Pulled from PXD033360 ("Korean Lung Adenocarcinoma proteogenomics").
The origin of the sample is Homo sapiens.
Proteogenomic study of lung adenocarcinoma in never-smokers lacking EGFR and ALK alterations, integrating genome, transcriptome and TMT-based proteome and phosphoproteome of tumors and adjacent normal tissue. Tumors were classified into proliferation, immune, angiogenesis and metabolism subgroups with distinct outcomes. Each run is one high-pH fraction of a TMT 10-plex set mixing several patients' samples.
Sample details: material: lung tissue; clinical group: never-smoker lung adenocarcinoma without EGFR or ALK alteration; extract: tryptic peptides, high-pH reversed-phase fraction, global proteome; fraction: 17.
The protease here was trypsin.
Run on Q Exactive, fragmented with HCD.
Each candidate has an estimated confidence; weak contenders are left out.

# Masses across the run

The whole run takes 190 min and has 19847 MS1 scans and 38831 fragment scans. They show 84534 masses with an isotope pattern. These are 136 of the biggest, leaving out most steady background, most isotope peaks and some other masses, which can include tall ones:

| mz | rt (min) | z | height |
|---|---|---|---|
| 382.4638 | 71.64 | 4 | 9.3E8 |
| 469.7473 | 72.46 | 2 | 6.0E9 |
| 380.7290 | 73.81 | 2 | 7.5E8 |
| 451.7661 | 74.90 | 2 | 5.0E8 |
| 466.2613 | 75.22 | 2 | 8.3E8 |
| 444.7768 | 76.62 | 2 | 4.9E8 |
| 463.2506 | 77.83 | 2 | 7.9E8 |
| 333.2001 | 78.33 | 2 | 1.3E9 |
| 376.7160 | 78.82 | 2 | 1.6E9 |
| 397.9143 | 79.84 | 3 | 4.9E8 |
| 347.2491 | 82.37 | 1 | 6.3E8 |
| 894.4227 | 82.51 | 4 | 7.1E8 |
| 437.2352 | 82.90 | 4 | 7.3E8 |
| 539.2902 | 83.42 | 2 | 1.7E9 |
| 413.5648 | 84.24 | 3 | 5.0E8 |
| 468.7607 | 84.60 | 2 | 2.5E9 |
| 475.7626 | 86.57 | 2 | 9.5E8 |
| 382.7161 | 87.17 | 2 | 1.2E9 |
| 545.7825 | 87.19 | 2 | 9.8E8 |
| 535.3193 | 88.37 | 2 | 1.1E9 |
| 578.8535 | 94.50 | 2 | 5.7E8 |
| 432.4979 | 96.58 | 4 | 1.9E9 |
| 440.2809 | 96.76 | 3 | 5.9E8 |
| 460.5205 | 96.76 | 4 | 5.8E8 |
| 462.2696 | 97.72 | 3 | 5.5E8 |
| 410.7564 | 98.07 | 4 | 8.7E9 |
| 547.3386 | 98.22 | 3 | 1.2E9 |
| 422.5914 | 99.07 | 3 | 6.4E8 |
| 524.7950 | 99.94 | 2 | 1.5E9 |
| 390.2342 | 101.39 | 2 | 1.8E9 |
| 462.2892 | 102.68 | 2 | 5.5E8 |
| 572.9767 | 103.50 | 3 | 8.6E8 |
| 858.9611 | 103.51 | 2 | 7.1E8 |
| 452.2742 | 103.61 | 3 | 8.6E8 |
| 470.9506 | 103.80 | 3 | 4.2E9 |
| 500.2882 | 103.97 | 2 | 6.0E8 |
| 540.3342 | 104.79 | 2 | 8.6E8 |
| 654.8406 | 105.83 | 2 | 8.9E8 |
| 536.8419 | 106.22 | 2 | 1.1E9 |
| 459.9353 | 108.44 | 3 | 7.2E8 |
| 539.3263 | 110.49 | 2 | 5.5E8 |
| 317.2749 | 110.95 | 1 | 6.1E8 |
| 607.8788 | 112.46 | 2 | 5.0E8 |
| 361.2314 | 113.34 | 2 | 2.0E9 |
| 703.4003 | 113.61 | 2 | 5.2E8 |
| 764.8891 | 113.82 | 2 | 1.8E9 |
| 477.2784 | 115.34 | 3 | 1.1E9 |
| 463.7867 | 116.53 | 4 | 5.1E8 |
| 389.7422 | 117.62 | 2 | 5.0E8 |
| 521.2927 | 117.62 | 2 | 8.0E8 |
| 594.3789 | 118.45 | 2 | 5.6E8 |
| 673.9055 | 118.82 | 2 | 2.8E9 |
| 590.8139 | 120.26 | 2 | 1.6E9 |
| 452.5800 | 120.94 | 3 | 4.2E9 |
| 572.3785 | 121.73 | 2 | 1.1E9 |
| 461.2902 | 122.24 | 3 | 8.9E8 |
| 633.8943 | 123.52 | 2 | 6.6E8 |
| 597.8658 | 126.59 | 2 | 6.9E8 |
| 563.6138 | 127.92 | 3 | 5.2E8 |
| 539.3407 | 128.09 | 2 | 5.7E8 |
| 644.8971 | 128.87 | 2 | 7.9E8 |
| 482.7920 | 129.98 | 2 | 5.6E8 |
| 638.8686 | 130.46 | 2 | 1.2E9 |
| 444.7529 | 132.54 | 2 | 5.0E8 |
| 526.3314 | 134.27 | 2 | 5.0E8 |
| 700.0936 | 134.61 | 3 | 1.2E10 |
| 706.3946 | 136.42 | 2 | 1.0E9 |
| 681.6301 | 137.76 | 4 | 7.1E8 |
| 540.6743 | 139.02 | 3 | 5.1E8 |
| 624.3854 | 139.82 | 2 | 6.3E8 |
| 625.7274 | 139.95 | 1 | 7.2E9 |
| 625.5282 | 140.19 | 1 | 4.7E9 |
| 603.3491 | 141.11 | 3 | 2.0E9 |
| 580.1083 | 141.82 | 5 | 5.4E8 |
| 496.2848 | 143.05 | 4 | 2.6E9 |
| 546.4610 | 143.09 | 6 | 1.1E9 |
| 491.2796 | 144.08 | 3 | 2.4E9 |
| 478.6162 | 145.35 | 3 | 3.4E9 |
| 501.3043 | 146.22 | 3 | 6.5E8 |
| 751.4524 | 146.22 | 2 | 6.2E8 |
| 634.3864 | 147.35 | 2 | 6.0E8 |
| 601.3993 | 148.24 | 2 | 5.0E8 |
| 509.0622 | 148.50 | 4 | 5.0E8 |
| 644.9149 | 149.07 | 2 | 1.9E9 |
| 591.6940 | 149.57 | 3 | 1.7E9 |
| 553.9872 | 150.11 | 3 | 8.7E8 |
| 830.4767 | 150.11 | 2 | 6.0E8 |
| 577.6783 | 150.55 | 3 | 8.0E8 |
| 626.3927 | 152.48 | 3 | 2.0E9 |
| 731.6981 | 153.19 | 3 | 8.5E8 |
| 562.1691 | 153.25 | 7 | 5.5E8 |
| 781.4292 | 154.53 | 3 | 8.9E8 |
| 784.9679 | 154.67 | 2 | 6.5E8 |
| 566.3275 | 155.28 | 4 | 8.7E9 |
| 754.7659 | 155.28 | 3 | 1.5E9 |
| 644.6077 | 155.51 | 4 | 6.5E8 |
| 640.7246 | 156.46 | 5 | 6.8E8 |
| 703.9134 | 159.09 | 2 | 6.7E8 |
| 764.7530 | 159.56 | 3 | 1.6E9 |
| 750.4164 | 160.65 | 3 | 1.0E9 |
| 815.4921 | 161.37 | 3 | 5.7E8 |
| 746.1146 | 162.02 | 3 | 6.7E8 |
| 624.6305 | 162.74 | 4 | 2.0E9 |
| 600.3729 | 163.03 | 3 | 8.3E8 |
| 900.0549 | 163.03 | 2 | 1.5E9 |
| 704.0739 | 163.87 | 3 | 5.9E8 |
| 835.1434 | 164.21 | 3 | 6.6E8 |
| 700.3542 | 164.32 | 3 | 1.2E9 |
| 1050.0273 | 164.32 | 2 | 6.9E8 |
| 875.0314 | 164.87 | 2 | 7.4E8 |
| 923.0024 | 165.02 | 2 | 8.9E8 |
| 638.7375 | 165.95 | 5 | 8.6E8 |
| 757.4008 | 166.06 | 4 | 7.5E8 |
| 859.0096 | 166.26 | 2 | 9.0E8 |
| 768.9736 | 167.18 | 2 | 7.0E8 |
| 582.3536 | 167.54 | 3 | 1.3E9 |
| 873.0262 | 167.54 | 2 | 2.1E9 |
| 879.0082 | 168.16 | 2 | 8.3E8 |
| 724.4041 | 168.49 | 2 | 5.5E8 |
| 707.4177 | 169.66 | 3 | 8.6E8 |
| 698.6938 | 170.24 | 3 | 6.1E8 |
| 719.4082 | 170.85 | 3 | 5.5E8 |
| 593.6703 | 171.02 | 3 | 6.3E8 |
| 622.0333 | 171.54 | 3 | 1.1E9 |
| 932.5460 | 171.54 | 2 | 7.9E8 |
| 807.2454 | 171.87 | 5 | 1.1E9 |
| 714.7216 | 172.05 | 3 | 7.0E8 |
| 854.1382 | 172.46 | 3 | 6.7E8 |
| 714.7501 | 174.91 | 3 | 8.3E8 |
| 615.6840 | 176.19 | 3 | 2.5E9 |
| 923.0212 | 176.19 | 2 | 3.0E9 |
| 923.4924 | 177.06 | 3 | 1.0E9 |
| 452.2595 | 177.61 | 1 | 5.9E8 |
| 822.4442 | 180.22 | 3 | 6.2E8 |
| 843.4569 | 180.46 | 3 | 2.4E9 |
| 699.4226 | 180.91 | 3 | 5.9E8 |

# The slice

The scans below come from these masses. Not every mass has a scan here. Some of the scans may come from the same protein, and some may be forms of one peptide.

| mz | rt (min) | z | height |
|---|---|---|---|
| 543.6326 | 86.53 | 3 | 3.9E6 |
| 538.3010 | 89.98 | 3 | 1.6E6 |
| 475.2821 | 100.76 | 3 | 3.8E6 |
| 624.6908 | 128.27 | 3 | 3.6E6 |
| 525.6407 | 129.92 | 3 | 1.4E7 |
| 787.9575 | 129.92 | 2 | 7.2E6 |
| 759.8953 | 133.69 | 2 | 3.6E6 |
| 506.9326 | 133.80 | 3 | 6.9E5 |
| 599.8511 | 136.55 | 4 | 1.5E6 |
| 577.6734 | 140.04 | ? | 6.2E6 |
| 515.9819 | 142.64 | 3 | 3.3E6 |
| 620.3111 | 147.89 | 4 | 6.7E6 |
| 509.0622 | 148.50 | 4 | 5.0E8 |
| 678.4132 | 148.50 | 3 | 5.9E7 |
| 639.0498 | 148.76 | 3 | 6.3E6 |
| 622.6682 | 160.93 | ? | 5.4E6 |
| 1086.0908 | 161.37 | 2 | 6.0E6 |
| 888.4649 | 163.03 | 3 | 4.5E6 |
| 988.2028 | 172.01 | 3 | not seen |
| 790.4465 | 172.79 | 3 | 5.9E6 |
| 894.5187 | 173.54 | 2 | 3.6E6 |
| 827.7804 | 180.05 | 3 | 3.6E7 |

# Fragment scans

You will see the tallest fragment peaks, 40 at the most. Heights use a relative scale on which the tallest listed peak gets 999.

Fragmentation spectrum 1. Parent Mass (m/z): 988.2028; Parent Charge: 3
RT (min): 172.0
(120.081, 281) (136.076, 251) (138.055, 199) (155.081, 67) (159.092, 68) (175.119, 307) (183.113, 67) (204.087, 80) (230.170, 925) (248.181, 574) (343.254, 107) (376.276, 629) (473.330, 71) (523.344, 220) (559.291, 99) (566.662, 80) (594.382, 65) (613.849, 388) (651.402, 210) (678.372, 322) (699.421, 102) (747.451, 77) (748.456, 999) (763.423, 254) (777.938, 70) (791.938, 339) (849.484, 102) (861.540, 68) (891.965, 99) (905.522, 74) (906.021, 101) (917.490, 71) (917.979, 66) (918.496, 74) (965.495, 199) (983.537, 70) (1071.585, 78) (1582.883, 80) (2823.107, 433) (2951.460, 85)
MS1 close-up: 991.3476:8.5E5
Ion assignments:
376.276,y1
523.344,y2
594.382,y3
651.402,y4
748.456,y5
861.540,y6
559.291,b3
613.849,b9^2
678.372,b10^2
763.423,b12^2
791.938,b13^2
965.495,b16^2
891.965,b15-H2O^2
155.081,int. PG
120.081,immonium F
230.170,cleaved tag
Shortlist:
1. [TMT6plex]-DVDRIIGLDQ[Deamidated]VAGMSETALPGAFK[TMT6plex] (99%)
From: Myosin-9 (MYH9, P35579)

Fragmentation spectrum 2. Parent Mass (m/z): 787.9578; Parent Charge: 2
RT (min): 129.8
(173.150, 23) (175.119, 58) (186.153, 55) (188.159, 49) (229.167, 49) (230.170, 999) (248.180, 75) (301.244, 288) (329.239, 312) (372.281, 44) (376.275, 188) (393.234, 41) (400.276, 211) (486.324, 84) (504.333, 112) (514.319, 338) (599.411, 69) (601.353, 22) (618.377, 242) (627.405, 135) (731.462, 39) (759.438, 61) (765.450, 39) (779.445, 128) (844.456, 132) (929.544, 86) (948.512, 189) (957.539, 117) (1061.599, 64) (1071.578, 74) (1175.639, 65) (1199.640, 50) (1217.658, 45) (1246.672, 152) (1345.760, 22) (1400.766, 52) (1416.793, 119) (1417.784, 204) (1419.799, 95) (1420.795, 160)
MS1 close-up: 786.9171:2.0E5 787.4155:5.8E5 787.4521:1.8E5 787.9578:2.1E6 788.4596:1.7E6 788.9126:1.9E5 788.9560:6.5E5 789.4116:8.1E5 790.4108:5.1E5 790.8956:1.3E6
Ion assignments:
376.275,y1
504.333,y2
618.377,y3
731.462,y4
948.512,y6
1061.599,y7
1175.639,y8
1246.672,y9
329.239,b1
400.276,b2
514.319,b3
627.405,b4
844.456,b6
957.539,b7
1071.578,b8
1199.640,b9
601.353,y3-NH3
301.244,a1
372.281,a2
486.324,a3
599.411,a4
929.544,a7
779.445,parent-NH3^2
230.170,cleaved tag
Shortlist:
1. [TMT6plex]-VANLC[Carbamidomethyl]GINQK[TMT6plex] (99%)
From: Protein kinase C delta type (PRKCD, Q05655) (or a close relative)

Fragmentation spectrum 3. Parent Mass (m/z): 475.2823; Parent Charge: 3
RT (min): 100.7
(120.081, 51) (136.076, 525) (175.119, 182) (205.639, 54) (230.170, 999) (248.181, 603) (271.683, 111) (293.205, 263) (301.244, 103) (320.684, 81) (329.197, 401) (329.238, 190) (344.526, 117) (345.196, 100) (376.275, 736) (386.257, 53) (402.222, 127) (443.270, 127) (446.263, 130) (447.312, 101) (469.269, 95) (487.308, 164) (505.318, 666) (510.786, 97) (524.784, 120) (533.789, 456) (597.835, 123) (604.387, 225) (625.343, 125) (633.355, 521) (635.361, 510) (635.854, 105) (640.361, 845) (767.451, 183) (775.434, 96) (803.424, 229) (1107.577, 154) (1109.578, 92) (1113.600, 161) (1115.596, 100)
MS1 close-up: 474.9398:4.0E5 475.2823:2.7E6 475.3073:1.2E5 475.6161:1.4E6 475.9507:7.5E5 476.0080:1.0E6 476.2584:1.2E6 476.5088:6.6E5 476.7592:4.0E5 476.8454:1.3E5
Ion assignments:
376.275,y1
505.318,y2
604.387,y3
767.451,y4
329.238,b1
386.257,b2
271.683,b3^2
329.197,b4^2
524.784,b7^2
487.308,y2-H2O
510.786,y6-H2O^2
640.361,b4-NH3
320.684,b4-NH3^2
803.424,b5-NH3
301.244,a1
136.076,immonium Y
230.170,cleaved tag
Shortlist:
1. [TMT6plex]-VGRDYVQ[Deamidated]K[TMT6plex] (99%)
From: Myosin-9 (MYH9, P35579) (or a close relative)

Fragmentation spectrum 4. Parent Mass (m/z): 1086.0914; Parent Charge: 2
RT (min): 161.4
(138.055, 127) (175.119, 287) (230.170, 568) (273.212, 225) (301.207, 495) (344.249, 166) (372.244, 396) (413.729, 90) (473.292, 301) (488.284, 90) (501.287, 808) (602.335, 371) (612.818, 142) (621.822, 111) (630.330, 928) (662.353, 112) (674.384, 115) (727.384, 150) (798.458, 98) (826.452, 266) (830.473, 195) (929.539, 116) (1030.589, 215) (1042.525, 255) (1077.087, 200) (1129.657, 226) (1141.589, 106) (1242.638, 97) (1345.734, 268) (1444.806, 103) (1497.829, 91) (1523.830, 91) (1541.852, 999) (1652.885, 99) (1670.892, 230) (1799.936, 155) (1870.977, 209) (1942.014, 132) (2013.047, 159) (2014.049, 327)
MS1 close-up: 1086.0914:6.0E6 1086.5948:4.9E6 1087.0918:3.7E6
Ion assignments:
175.119,y1
488.284,y4
674.384,y6
830.473,y8
929.539,y9
1030.589,y10
1129.657,y11
1345.734,y13
1444.806,y14
1541.852,y15
1670.892,y16
1799.936,y17
1870.977,y18
301.207,b1
372.244,b2
501.287,b3
630.330,b4
727.384,b5
826.452,b6
1042.525,b8
1141.589,b9
1242.638,b10
1523.830,y15-H2O
1652.885,y16-H2O
273.212,a1
344.249,a2
473.292,a3
602.335,a4
798.458,a6
1077.087,parent-H2O^2
230.170,cleaved tag
Shortlist:
1. [TMT6plex]-AAEEPVSEVTVGVSVLAER (99%)
From: Protein kinase C delta type (PRKCD, Q05655)

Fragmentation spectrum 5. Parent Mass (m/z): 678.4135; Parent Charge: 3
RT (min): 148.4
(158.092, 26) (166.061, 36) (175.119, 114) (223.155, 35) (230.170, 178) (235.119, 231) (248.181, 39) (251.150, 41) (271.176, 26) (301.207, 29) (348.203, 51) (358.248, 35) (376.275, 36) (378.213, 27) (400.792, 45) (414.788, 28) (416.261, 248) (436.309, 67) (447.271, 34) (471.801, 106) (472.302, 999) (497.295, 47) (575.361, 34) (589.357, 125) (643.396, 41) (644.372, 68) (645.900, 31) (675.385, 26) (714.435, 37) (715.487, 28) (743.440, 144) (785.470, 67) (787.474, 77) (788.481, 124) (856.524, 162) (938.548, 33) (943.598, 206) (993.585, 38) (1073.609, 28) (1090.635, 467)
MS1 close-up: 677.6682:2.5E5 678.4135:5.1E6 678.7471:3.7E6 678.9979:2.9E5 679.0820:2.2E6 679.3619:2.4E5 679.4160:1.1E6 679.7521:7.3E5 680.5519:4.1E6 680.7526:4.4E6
Ion assignments:
175.119,y1
416.261,y3
644.372,y5
743.440,y6
856.524,y7
993.585,y8
497.295,y8^2
1090.635,y9
301.207,b1
715.487,b3
358.248,b3^2
414.788,b4^2
943.598,b5
472.302,b5^2
589.357,b7^2
645.900,b8^2
158.092,y1-NH3
271.176,y2-NH3
1073.609,y9-NH3
223.155,int. HL-CO
235.119,int. PH
251.150,int. HL
348.203,int. PHL
447.271,int. PHLV
643.396,int. GK[TMT6plex]LD
675.385,int. PHLVLD
230.170,cleaved tag
Shortlist:
1. [TMT6plex]-AGK[TMT6plex]LDPHLVLDQLR (99%)
From: Myosin-9 (MYH9, P35579) (or a close relative)

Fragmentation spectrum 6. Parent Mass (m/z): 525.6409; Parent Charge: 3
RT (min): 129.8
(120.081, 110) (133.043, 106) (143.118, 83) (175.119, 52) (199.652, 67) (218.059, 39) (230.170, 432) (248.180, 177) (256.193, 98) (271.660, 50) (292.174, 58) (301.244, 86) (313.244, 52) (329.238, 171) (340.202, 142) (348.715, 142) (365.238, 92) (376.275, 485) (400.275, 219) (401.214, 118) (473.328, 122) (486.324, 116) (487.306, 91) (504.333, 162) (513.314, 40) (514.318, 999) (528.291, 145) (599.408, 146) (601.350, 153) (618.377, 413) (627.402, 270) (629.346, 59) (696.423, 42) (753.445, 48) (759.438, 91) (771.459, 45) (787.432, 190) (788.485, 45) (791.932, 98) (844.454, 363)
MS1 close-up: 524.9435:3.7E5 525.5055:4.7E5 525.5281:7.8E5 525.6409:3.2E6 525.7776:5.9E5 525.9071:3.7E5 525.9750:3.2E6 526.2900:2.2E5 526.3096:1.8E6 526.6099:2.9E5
The same neutral mass as scan 2, in a different charge state and at about the same time. The peaks in common include scan 2's b1, b2, b3, b4, b6, y1, y2 and y3.
Ion assignments:
376.275,y1
504.333,y2
618.377,y3
788.485,y5
329.238,b1
400.275,b2
514.318,b3
627.402,b4
787.432,b5
844.454,b6
487.306,y2-NH3
601.350,y3-NH3
771.459,y5-NH3
301.244,a1
486.324,a3
599.408,a4
759.438,a5
218.059,int. C[Carbamidomethyl]G
133.043,immonium C(cam)
230.170,cleaved tag
Shortlist:
1. [TMT6plex]-VANLC[Carbamidomethyl]GINQK[TMT6plex] (99%)
From: Protein kinase C delta type (PRKCD, Q05655) (or a close relative)

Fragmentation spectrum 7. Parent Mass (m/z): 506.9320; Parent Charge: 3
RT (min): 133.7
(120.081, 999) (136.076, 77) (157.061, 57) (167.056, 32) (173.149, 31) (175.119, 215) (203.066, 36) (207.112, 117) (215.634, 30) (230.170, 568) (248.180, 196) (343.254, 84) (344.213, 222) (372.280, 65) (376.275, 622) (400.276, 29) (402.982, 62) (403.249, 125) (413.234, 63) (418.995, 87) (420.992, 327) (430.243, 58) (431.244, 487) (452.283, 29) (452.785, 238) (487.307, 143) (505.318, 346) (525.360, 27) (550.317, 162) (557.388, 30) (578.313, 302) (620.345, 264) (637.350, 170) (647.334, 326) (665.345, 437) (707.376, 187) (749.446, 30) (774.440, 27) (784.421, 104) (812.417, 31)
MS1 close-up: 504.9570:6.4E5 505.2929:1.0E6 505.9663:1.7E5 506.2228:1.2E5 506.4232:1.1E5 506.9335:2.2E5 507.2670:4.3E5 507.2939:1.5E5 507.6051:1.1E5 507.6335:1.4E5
Ion assignments:
376.275,y1
505.318,y2
620.345,y3
707.376,y4
344.213,b1
431.244,b2
578.313,b3
665.345,b4
812.417,b5
487.307,y2-H2O
413.234,b2-H2O
647.334,b4-H2O
403.249,a2
550.317,a3
637.350,a4
784.421,a5
203.066,int. SD
120.081,immonium F
230.170,cleaved tag
Shortlist:
1. [TMT6plex]-NSFSFSDEK[TMT6plex] (99%)
From: Regulator of cell cycle RGCC (RGCC, Q9H4X1)

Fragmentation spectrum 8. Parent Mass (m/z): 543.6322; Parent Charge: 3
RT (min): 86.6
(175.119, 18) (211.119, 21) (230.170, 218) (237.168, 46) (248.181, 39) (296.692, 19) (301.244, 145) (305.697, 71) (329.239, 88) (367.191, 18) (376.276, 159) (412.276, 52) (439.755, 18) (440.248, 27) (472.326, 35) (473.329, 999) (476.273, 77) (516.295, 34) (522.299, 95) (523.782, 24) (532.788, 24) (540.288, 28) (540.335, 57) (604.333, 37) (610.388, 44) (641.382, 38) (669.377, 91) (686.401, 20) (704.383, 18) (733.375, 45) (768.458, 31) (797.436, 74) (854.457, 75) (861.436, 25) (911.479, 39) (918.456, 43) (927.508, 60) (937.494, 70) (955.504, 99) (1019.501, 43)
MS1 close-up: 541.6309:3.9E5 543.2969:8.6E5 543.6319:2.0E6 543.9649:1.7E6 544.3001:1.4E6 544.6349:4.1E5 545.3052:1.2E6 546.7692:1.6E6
Ion assignments:
376.276,y1
473.329,y2
237.168,y2^2
610.388,y3
305.697,y3^2
768.458,y5
329.239,b1
476.273,b2
604.333,b3
733.375,b4
861.436,b5
918.456,b6
1019.501,b7
439.755,y6-H2O^2
440.248,y6-NH3^2
412.276,b2-CH4SO
540.335,b3-CH4SO
669.377,b4-CH4SO
797.436,b5-CH4SO
854.457,b6-CH4SO
955.504,b7-CH4SO
301.244,a1
522.299,parent-CH4SO^3
230.170,cleaved tag
Shortlist:
1. [TMT6plex]-VM[Oxidation]QEQGTHPK[TMT6plex] (99%)
From: Myosin-9 (MYH9, P35579)

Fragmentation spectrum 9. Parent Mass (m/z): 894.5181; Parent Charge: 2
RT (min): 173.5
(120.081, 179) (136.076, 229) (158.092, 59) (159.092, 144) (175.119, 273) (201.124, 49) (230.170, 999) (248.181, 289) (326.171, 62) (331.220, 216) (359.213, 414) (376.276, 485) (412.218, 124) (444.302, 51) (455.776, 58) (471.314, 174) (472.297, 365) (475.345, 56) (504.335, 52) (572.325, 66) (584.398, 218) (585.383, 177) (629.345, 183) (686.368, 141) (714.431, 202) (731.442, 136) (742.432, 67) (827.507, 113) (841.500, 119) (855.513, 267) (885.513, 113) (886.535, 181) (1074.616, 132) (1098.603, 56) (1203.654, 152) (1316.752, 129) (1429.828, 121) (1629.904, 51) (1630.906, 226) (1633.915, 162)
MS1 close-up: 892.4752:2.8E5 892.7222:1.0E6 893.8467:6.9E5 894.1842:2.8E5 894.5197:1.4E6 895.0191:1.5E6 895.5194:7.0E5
Ion assignments:
175.119,y1
731.442,y7
1074.616,y10
1203.654,y11
1316.752,y12
1429.828,y13
359.213,b1
472.297,b2
585.383,b3
827.507,b5
158.092,y1-NH3
331.220,a1
444.302,a2
885.513,parent-H2O^2
230.170,cleaved tag
Shortlist:
1. [TMT6plex]-ELIELTEASLVSVR (99%)
From: Zinc finger CCCH-type with G patch domain-containing protein (ZGPAT, Q8N5A5)

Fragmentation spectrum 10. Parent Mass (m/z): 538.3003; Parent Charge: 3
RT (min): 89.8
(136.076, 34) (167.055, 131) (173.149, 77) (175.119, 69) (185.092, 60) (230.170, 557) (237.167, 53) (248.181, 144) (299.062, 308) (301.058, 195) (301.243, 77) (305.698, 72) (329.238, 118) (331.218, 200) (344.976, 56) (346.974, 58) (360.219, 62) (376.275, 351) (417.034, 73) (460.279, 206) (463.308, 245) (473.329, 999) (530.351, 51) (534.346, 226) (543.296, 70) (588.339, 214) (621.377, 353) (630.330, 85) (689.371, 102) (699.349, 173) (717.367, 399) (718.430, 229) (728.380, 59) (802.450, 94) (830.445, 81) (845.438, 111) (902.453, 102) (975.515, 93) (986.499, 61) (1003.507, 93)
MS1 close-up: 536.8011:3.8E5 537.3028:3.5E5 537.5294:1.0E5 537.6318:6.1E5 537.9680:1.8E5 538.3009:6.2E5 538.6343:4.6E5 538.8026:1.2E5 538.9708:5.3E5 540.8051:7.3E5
Compared with scan 8, this peptide measures about 16.00 Da lighter. The peaks in common include that scan's b1, y1, y2, y2^2 and y3^2. Shifted by that mass: scan 8's b2 to 460.279, b3 to 588.339, b5 to 845.438, b6 to 902.453, b7 to 1003.507.
Ion assignments:
376.275,y1
473.329,y2
237.167,y2^2
305.698,y3^2
329.238,b1
460.279,b2
588.339,b3
845.438,b5
902.453,b6
1003.507,b7
301.243,a1
975.515,a7
230.170,cleaved tag
Shortlist:
1. [TMT6plex]-VMQEQGTHPK[TMT6plex] (99%)
From: Myosin-9 (MYH9, P35579)

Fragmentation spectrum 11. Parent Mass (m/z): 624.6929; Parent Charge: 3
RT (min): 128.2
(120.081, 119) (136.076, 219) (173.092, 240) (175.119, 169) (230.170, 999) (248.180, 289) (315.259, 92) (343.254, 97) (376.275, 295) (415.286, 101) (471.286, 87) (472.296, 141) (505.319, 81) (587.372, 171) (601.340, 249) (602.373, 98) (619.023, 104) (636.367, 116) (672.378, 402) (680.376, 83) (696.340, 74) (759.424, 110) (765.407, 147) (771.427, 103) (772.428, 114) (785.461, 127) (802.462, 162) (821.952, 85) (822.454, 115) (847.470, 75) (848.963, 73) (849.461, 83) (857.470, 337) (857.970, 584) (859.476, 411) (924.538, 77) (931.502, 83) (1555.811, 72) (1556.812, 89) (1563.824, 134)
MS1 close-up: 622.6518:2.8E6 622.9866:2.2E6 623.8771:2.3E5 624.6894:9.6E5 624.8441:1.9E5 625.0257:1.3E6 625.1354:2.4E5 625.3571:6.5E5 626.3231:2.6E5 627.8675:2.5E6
Ion assignments:
173.092,y2
587.372,y4
802.462,y6
931.502,y7
636.367,y10^2
765.407,y12^2
343.254,b1
472.296,b2
601.340,b3
672.378,b4
785.461,b5
471.286,b6^2
924.538,b6-NH3
315.259,a1
230.170,cleaved tag
Shortlist:
1. [TMT6plex]-LEEALRESQGK[TMT6plex]PG (99%)
From: Ras association domain-containing protein 5 (RASSF5, Q8WWW0)

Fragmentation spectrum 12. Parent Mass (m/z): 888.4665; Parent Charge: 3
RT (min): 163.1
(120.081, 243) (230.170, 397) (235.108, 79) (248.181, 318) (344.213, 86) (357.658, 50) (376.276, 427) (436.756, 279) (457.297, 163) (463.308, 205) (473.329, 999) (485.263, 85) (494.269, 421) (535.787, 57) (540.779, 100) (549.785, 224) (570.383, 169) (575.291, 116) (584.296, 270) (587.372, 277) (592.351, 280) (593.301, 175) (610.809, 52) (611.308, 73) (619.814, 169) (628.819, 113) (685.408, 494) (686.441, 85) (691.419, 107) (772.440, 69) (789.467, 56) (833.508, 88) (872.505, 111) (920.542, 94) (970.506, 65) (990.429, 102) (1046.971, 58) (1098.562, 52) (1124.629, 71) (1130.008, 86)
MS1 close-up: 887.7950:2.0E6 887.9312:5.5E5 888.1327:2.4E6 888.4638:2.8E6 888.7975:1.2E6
Ion assignments:
376.276,y1
473.329,y2
587.372,y3
686.441,y4
833.508,y5
920.542,y6
1124.629,y8
344.213,b1
457.297,b2
570.383,b3
685.408,b4
772.440,b5
970.506,b7-CH4SO
1098.562,b8-CH4SO
235.108,int. FS
120.081,immonium F
230.170,cleaved tag
Shortlist:
1. [TMT6plex]-NLIDSM[Oxidation]DQSAFAGFSFVNPK[TMT6plex] selected as M+1 (90%)
From: Protein kinase C delta type (PRKCD, Q05655)

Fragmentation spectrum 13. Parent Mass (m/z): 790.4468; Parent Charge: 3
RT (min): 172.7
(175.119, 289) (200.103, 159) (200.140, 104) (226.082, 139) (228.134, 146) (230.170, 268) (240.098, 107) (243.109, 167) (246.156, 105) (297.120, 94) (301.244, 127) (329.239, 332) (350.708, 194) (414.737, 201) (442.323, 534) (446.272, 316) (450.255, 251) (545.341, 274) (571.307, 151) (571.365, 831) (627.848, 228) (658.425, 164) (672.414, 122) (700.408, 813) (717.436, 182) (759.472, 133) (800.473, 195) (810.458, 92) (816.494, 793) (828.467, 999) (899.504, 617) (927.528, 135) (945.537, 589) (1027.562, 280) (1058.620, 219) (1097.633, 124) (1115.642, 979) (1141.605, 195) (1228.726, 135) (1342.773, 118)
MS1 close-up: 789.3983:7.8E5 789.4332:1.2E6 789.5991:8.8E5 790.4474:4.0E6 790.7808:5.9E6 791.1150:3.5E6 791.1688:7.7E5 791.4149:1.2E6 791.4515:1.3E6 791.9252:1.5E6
Ion assignments:
175.119,y1
246.156,y2
446.272,y4
545.341,y5
658.425,y6
759.472,y7
816.494,y8
945.537,y9
1058.620,y10
1115.642,y11
1228.726,y12
1342.773,y13
329.239,b1
442.323,b2
571.365,b3
700.408,b4
828.467,b5
899.504,b6
1027.562,b7
1141.605,b8
927.528,y9-H2O
1097.633,y11-H2O
810.458,b5-H2O
301.244,a1
672.414,a4
800.473,a5
200.103,int. QA
200.140,int. NL-CO
228.134,int. NL
243.109,int. QN
230.170,cleaved tag
Shortlist:
1. [TMT6plex]-VLEEQAQNLGLEGTLVSLAR (99%)
From: Protein mono-ADP-ribosyltransferase PARP10 (PARP10, Q53GL7)

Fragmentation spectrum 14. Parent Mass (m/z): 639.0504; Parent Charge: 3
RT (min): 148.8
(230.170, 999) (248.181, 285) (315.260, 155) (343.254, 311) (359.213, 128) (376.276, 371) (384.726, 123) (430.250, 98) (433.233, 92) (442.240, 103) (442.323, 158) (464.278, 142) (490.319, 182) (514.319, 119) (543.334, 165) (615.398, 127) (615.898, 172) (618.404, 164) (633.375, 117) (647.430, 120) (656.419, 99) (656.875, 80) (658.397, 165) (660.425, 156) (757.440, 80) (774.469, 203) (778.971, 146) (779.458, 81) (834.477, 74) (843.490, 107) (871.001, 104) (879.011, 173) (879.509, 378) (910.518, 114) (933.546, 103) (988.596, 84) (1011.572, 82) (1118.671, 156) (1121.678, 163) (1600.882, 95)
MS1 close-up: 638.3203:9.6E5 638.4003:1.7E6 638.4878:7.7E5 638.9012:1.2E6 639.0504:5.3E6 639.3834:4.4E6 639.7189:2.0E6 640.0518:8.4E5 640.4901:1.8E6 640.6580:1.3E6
Ion assignments:
376.276,y1
490.319,y2
660.425,y4
774.469,y5
988.596,y7
778.971,y12^2
359.213,b1
430.250,b2
543.334,b3
656.419,b4
464.278,b6^2
656.875,b10^2
757.440,y5-NH3
910.518,b6-NH3
1011.572,b7-NH3
633.375,parent-NH3^3
230.170,cleaved tag
Shortlist:
1. [TMT6plex]-EALLRDTINGLNK[TMT6plex] (99%)
From: Peptide-N(4)-(N-acetyl-beta-glucosaminyl)asparagine amidase (NGLY1, Q96IV0)

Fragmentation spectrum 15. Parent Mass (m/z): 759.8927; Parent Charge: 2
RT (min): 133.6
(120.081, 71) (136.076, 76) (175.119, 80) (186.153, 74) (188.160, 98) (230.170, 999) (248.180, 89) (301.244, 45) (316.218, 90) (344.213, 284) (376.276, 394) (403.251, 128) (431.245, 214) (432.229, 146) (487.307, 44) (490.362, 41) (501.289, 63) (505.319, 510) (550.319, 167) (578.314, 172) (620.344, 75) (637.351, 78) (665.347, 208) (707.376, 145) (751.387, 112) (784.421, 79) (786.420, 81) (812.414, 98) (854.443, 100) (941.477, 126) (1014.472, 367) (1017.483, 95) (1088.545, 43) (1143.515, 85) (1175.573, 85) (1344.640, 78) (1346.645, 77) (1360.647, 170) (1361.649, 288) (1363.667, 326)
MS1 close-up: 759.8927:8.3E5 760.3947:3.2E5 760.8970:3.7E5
The same neutral mass as scan 7, at another charge and at about the same time. Recurring here: that scan's b2, b3, b4, b5, y1, y2, y3 and y4.
Ion assignments:
376.276,y1
505.319,y2
620.344,y3
707.376,y4
854.443,y5
941.477,y6
1088.545,y7
1175.573,y8
344.213,b1
431.245,b2
578.314,b3
665.347,b4
812.414,b5
1014.472,b7
1143.515,b8
487.307,y2-H2O
316.218,a1
403.251,a2
550.319,a3
637.351,a4
784.421,a5
751.387,parent-NH3^2
120.081,immonium F
230.170,cleaved tag
Shortlist:
1. [TMT6plex]-NSFSFSDEK[TMT6plex] (99%)
From: Regulator of cell cycle RGCC (RGCC, Q9H4X1)

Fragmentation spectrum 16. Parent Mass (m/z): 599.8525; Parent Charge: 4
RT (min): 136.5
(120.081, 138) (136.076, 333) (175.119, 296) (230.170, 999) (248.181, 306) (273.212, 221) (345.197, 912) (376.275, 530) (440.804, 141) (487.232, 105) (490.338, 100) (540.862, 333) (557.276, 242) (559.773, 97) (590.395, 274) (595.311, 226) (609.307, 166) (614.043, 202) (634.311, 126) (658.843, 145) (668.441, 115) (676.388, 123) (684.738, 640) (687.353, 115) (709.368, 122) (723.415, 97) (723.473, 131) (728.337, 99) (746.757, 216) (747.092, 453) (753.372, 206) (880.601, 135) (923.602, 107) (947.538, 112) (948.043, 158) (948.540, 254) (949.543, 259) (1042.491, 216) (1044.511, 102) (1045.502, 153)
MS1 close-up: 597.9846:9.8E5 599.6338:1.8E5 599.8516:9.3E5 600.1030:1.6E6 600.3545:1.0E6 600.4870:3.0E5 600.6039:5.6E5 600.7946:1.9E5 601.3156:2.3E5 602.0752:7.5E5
Ion assignments:
376.275,y1
880.601,y3
440.804,y3^2
490.338,y4^2
540.862,y5^2
590.395,y6^2
668.441,y8^2
614.043,y13^3
684.738,y15^3
345.197,b1
557.276,b3
559.773,b9^2
609.307,b10^2
658.843,b11^2
709.368,b12^2
753.372,b5-NH3
487.232,b7-NH3^2
120.081,immonium F
136.076,immonium Y
230.170,cleaved tag
Shortlist:
1. [TMT6plex]-DPDRGYGAGVVTVFK[TMT6plex]K[TMT6plex] (99%)
From: ADP-ribosylhydrolase ARH3 (ADPRS, Q9NX46)

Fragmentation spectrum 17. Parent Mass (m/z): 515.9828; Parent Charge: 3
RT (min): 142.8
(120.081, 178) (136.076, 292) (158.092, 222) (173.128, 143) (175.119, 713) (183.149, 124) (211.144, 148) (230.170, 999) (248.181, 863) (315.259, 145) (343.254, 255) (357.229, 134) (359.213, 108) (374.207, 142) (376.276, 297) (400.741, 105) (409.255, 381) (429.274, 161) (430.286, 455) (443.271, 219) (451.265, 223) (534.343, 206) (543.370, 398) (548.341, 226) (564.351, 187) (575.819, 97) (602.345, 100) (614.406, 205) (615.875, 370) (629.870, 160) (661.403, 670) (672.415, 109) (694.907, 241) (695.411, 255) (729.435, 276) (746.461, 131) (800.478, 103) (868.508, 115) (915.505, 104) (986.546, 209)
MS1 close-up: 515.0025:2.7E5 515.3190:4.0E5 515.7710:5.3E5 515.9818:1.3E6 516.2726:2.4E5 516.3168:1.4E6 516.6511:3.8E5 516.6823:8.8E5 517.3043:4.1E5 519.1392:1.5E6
Ion assignments:
175.119,y1
451.265,y3
564.351,y4
661.403,y5
409.255,y6^2
602.345,y10^2
343.254,b1
430.286,b2
543.370,b3
614.406,b4
729.435,b5
443.271,b6^2
548.341,b8^2
629.870,b9^2
158.092,y1-NH3
800.478,y6-NH3
400.741,y6-NH3^2
915.505,y7-NH3
986.546,y8-NH3
868.508,b6-NH3
315.259,a1
183.149,int. PL-CO
211.144,int. PL
374.207,int. PLY
136.076,immonium Y
230.170,cleaved tag
Shortlist:
1. [TMT6plex]-LSIADRPLYLR (99%)
From: Ras association domain-containing protein 5 (RASSF5, Q8WWW0)

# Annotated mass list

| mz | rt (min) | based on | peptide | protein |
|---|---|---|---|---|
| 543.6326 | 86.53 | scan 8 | [TMT6plex]-VM[Oxidation]QEQGTHPK[TMT6plex] | MYH9 |
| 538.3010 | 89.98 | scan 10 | [TMT6plex]-VMQEQGTHPK[TMT6plex] | MYH9 |
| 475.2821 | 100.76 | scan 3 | [TMT6plex]-VGRDYVQ[Deamidated]K[TMT6plex] | MYH9 (or a close relative) |
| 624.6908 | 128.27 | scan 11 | [TMT6plex]-LEEALRESQGK[TMT6plex]PG | RASSF5 |
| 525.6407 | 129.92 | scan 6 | [TMT6plex]-VANLC[Carbamidomethyl]GINQK[TMT6plex] | PRKCD (or a close relative) |
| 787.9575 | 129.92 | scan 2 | [TMT6plex]-VANLC[Carbamidomethyl]GINQK[TMT6plex] | PRKCD (or a close relative) |
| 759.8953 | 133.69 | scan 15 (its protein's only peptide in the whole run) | [TMT6plex]-NSFSFSDEK[TMT6plex] | RGCC (rests on one peptide) |
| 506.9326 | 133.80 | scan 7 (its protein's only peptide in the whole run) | [TMT6plex]-NSFSFSDEK[TMT6plex] | RGCC (rests on one peptide) |
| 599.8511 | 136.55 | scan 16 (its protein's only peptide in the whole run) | [TMT6plex]-DPDRGYGAGVVTVFK[TMT6plex]K[TMT6plex] | ADPRS (rests on one peptide) |
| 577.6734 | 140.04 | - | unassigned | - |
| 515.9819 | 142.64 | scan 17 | [TMT6plex]-LSIADRPLYLR | RASSF5 |
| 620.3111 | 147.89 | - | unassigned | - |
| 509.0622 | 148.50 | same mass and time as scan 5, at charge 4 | [TMT6plex]-AGK[TMT6plex]LDPHLVLDQLR | MYH9 (or a close relative) |
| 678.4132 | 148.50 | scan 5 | [TMT6plex]-AGK[TMT6plex]LDPHLVLDQLR | MYH9 (or a close relative) |
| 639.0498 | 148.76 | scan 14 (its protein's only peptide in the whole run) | [TMT6plex]-EALLRDTINGLNK[TMT6plex] | NGLY1 (rests on one peptide) |
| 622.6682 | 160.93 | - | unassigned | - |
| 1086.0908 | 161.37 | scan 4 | [TMT6plex]-AAEEPVSEVTVGVSVLAER | PRKCD |
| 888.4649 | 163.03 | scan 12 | [TMT6plex]-NLIDSM[Oxidation]DQSAFAGFSFVNPK[TMT6plex] selected as M+1 | PRKCD |
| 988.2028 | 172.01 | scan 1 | [TMT6plex]-DVDRIIGLDQ[Deamidated]VAGMSETALPGAFK[TMT6plex] | MYH9 |
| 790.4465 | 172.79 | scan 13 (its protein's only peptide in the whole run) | [TMT6plex]-VLEEQAQNLGLEGTLVSLAR | PARP10 (rests on one peptide) |
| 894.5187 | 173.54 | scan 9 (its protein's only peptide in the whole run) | [TMT6plex]-ELIELTEASLVSVR | ZGPAT (rests on one peptide) |
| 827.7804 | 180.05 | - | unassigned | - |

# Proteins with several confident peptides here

- Scans 1, 3, 5, 8 and 10: 4 peptides of Myosin-9 (MYH9, P35579). These scans cover residues 396-403, 546-555, 614-637 and 680-693 of its 1960 residues. 2 of the peptides could also come from a close relative.
- Scans 2, 4, 6 and 12: 3 peptides of Protein kinase C delta type (PRKCD, Q05655). These scans cover residues 76-94, 276-285 and 650-669 of its 676 residues. 1 of the peptides could also come from a close relative.
- Scans 11 and 17: 2 peptides of Ras association domain-containing protein 5 (RASSF5, Q8WWW0). These scans cover residues 335-345 and 406-418 of its 418 residues.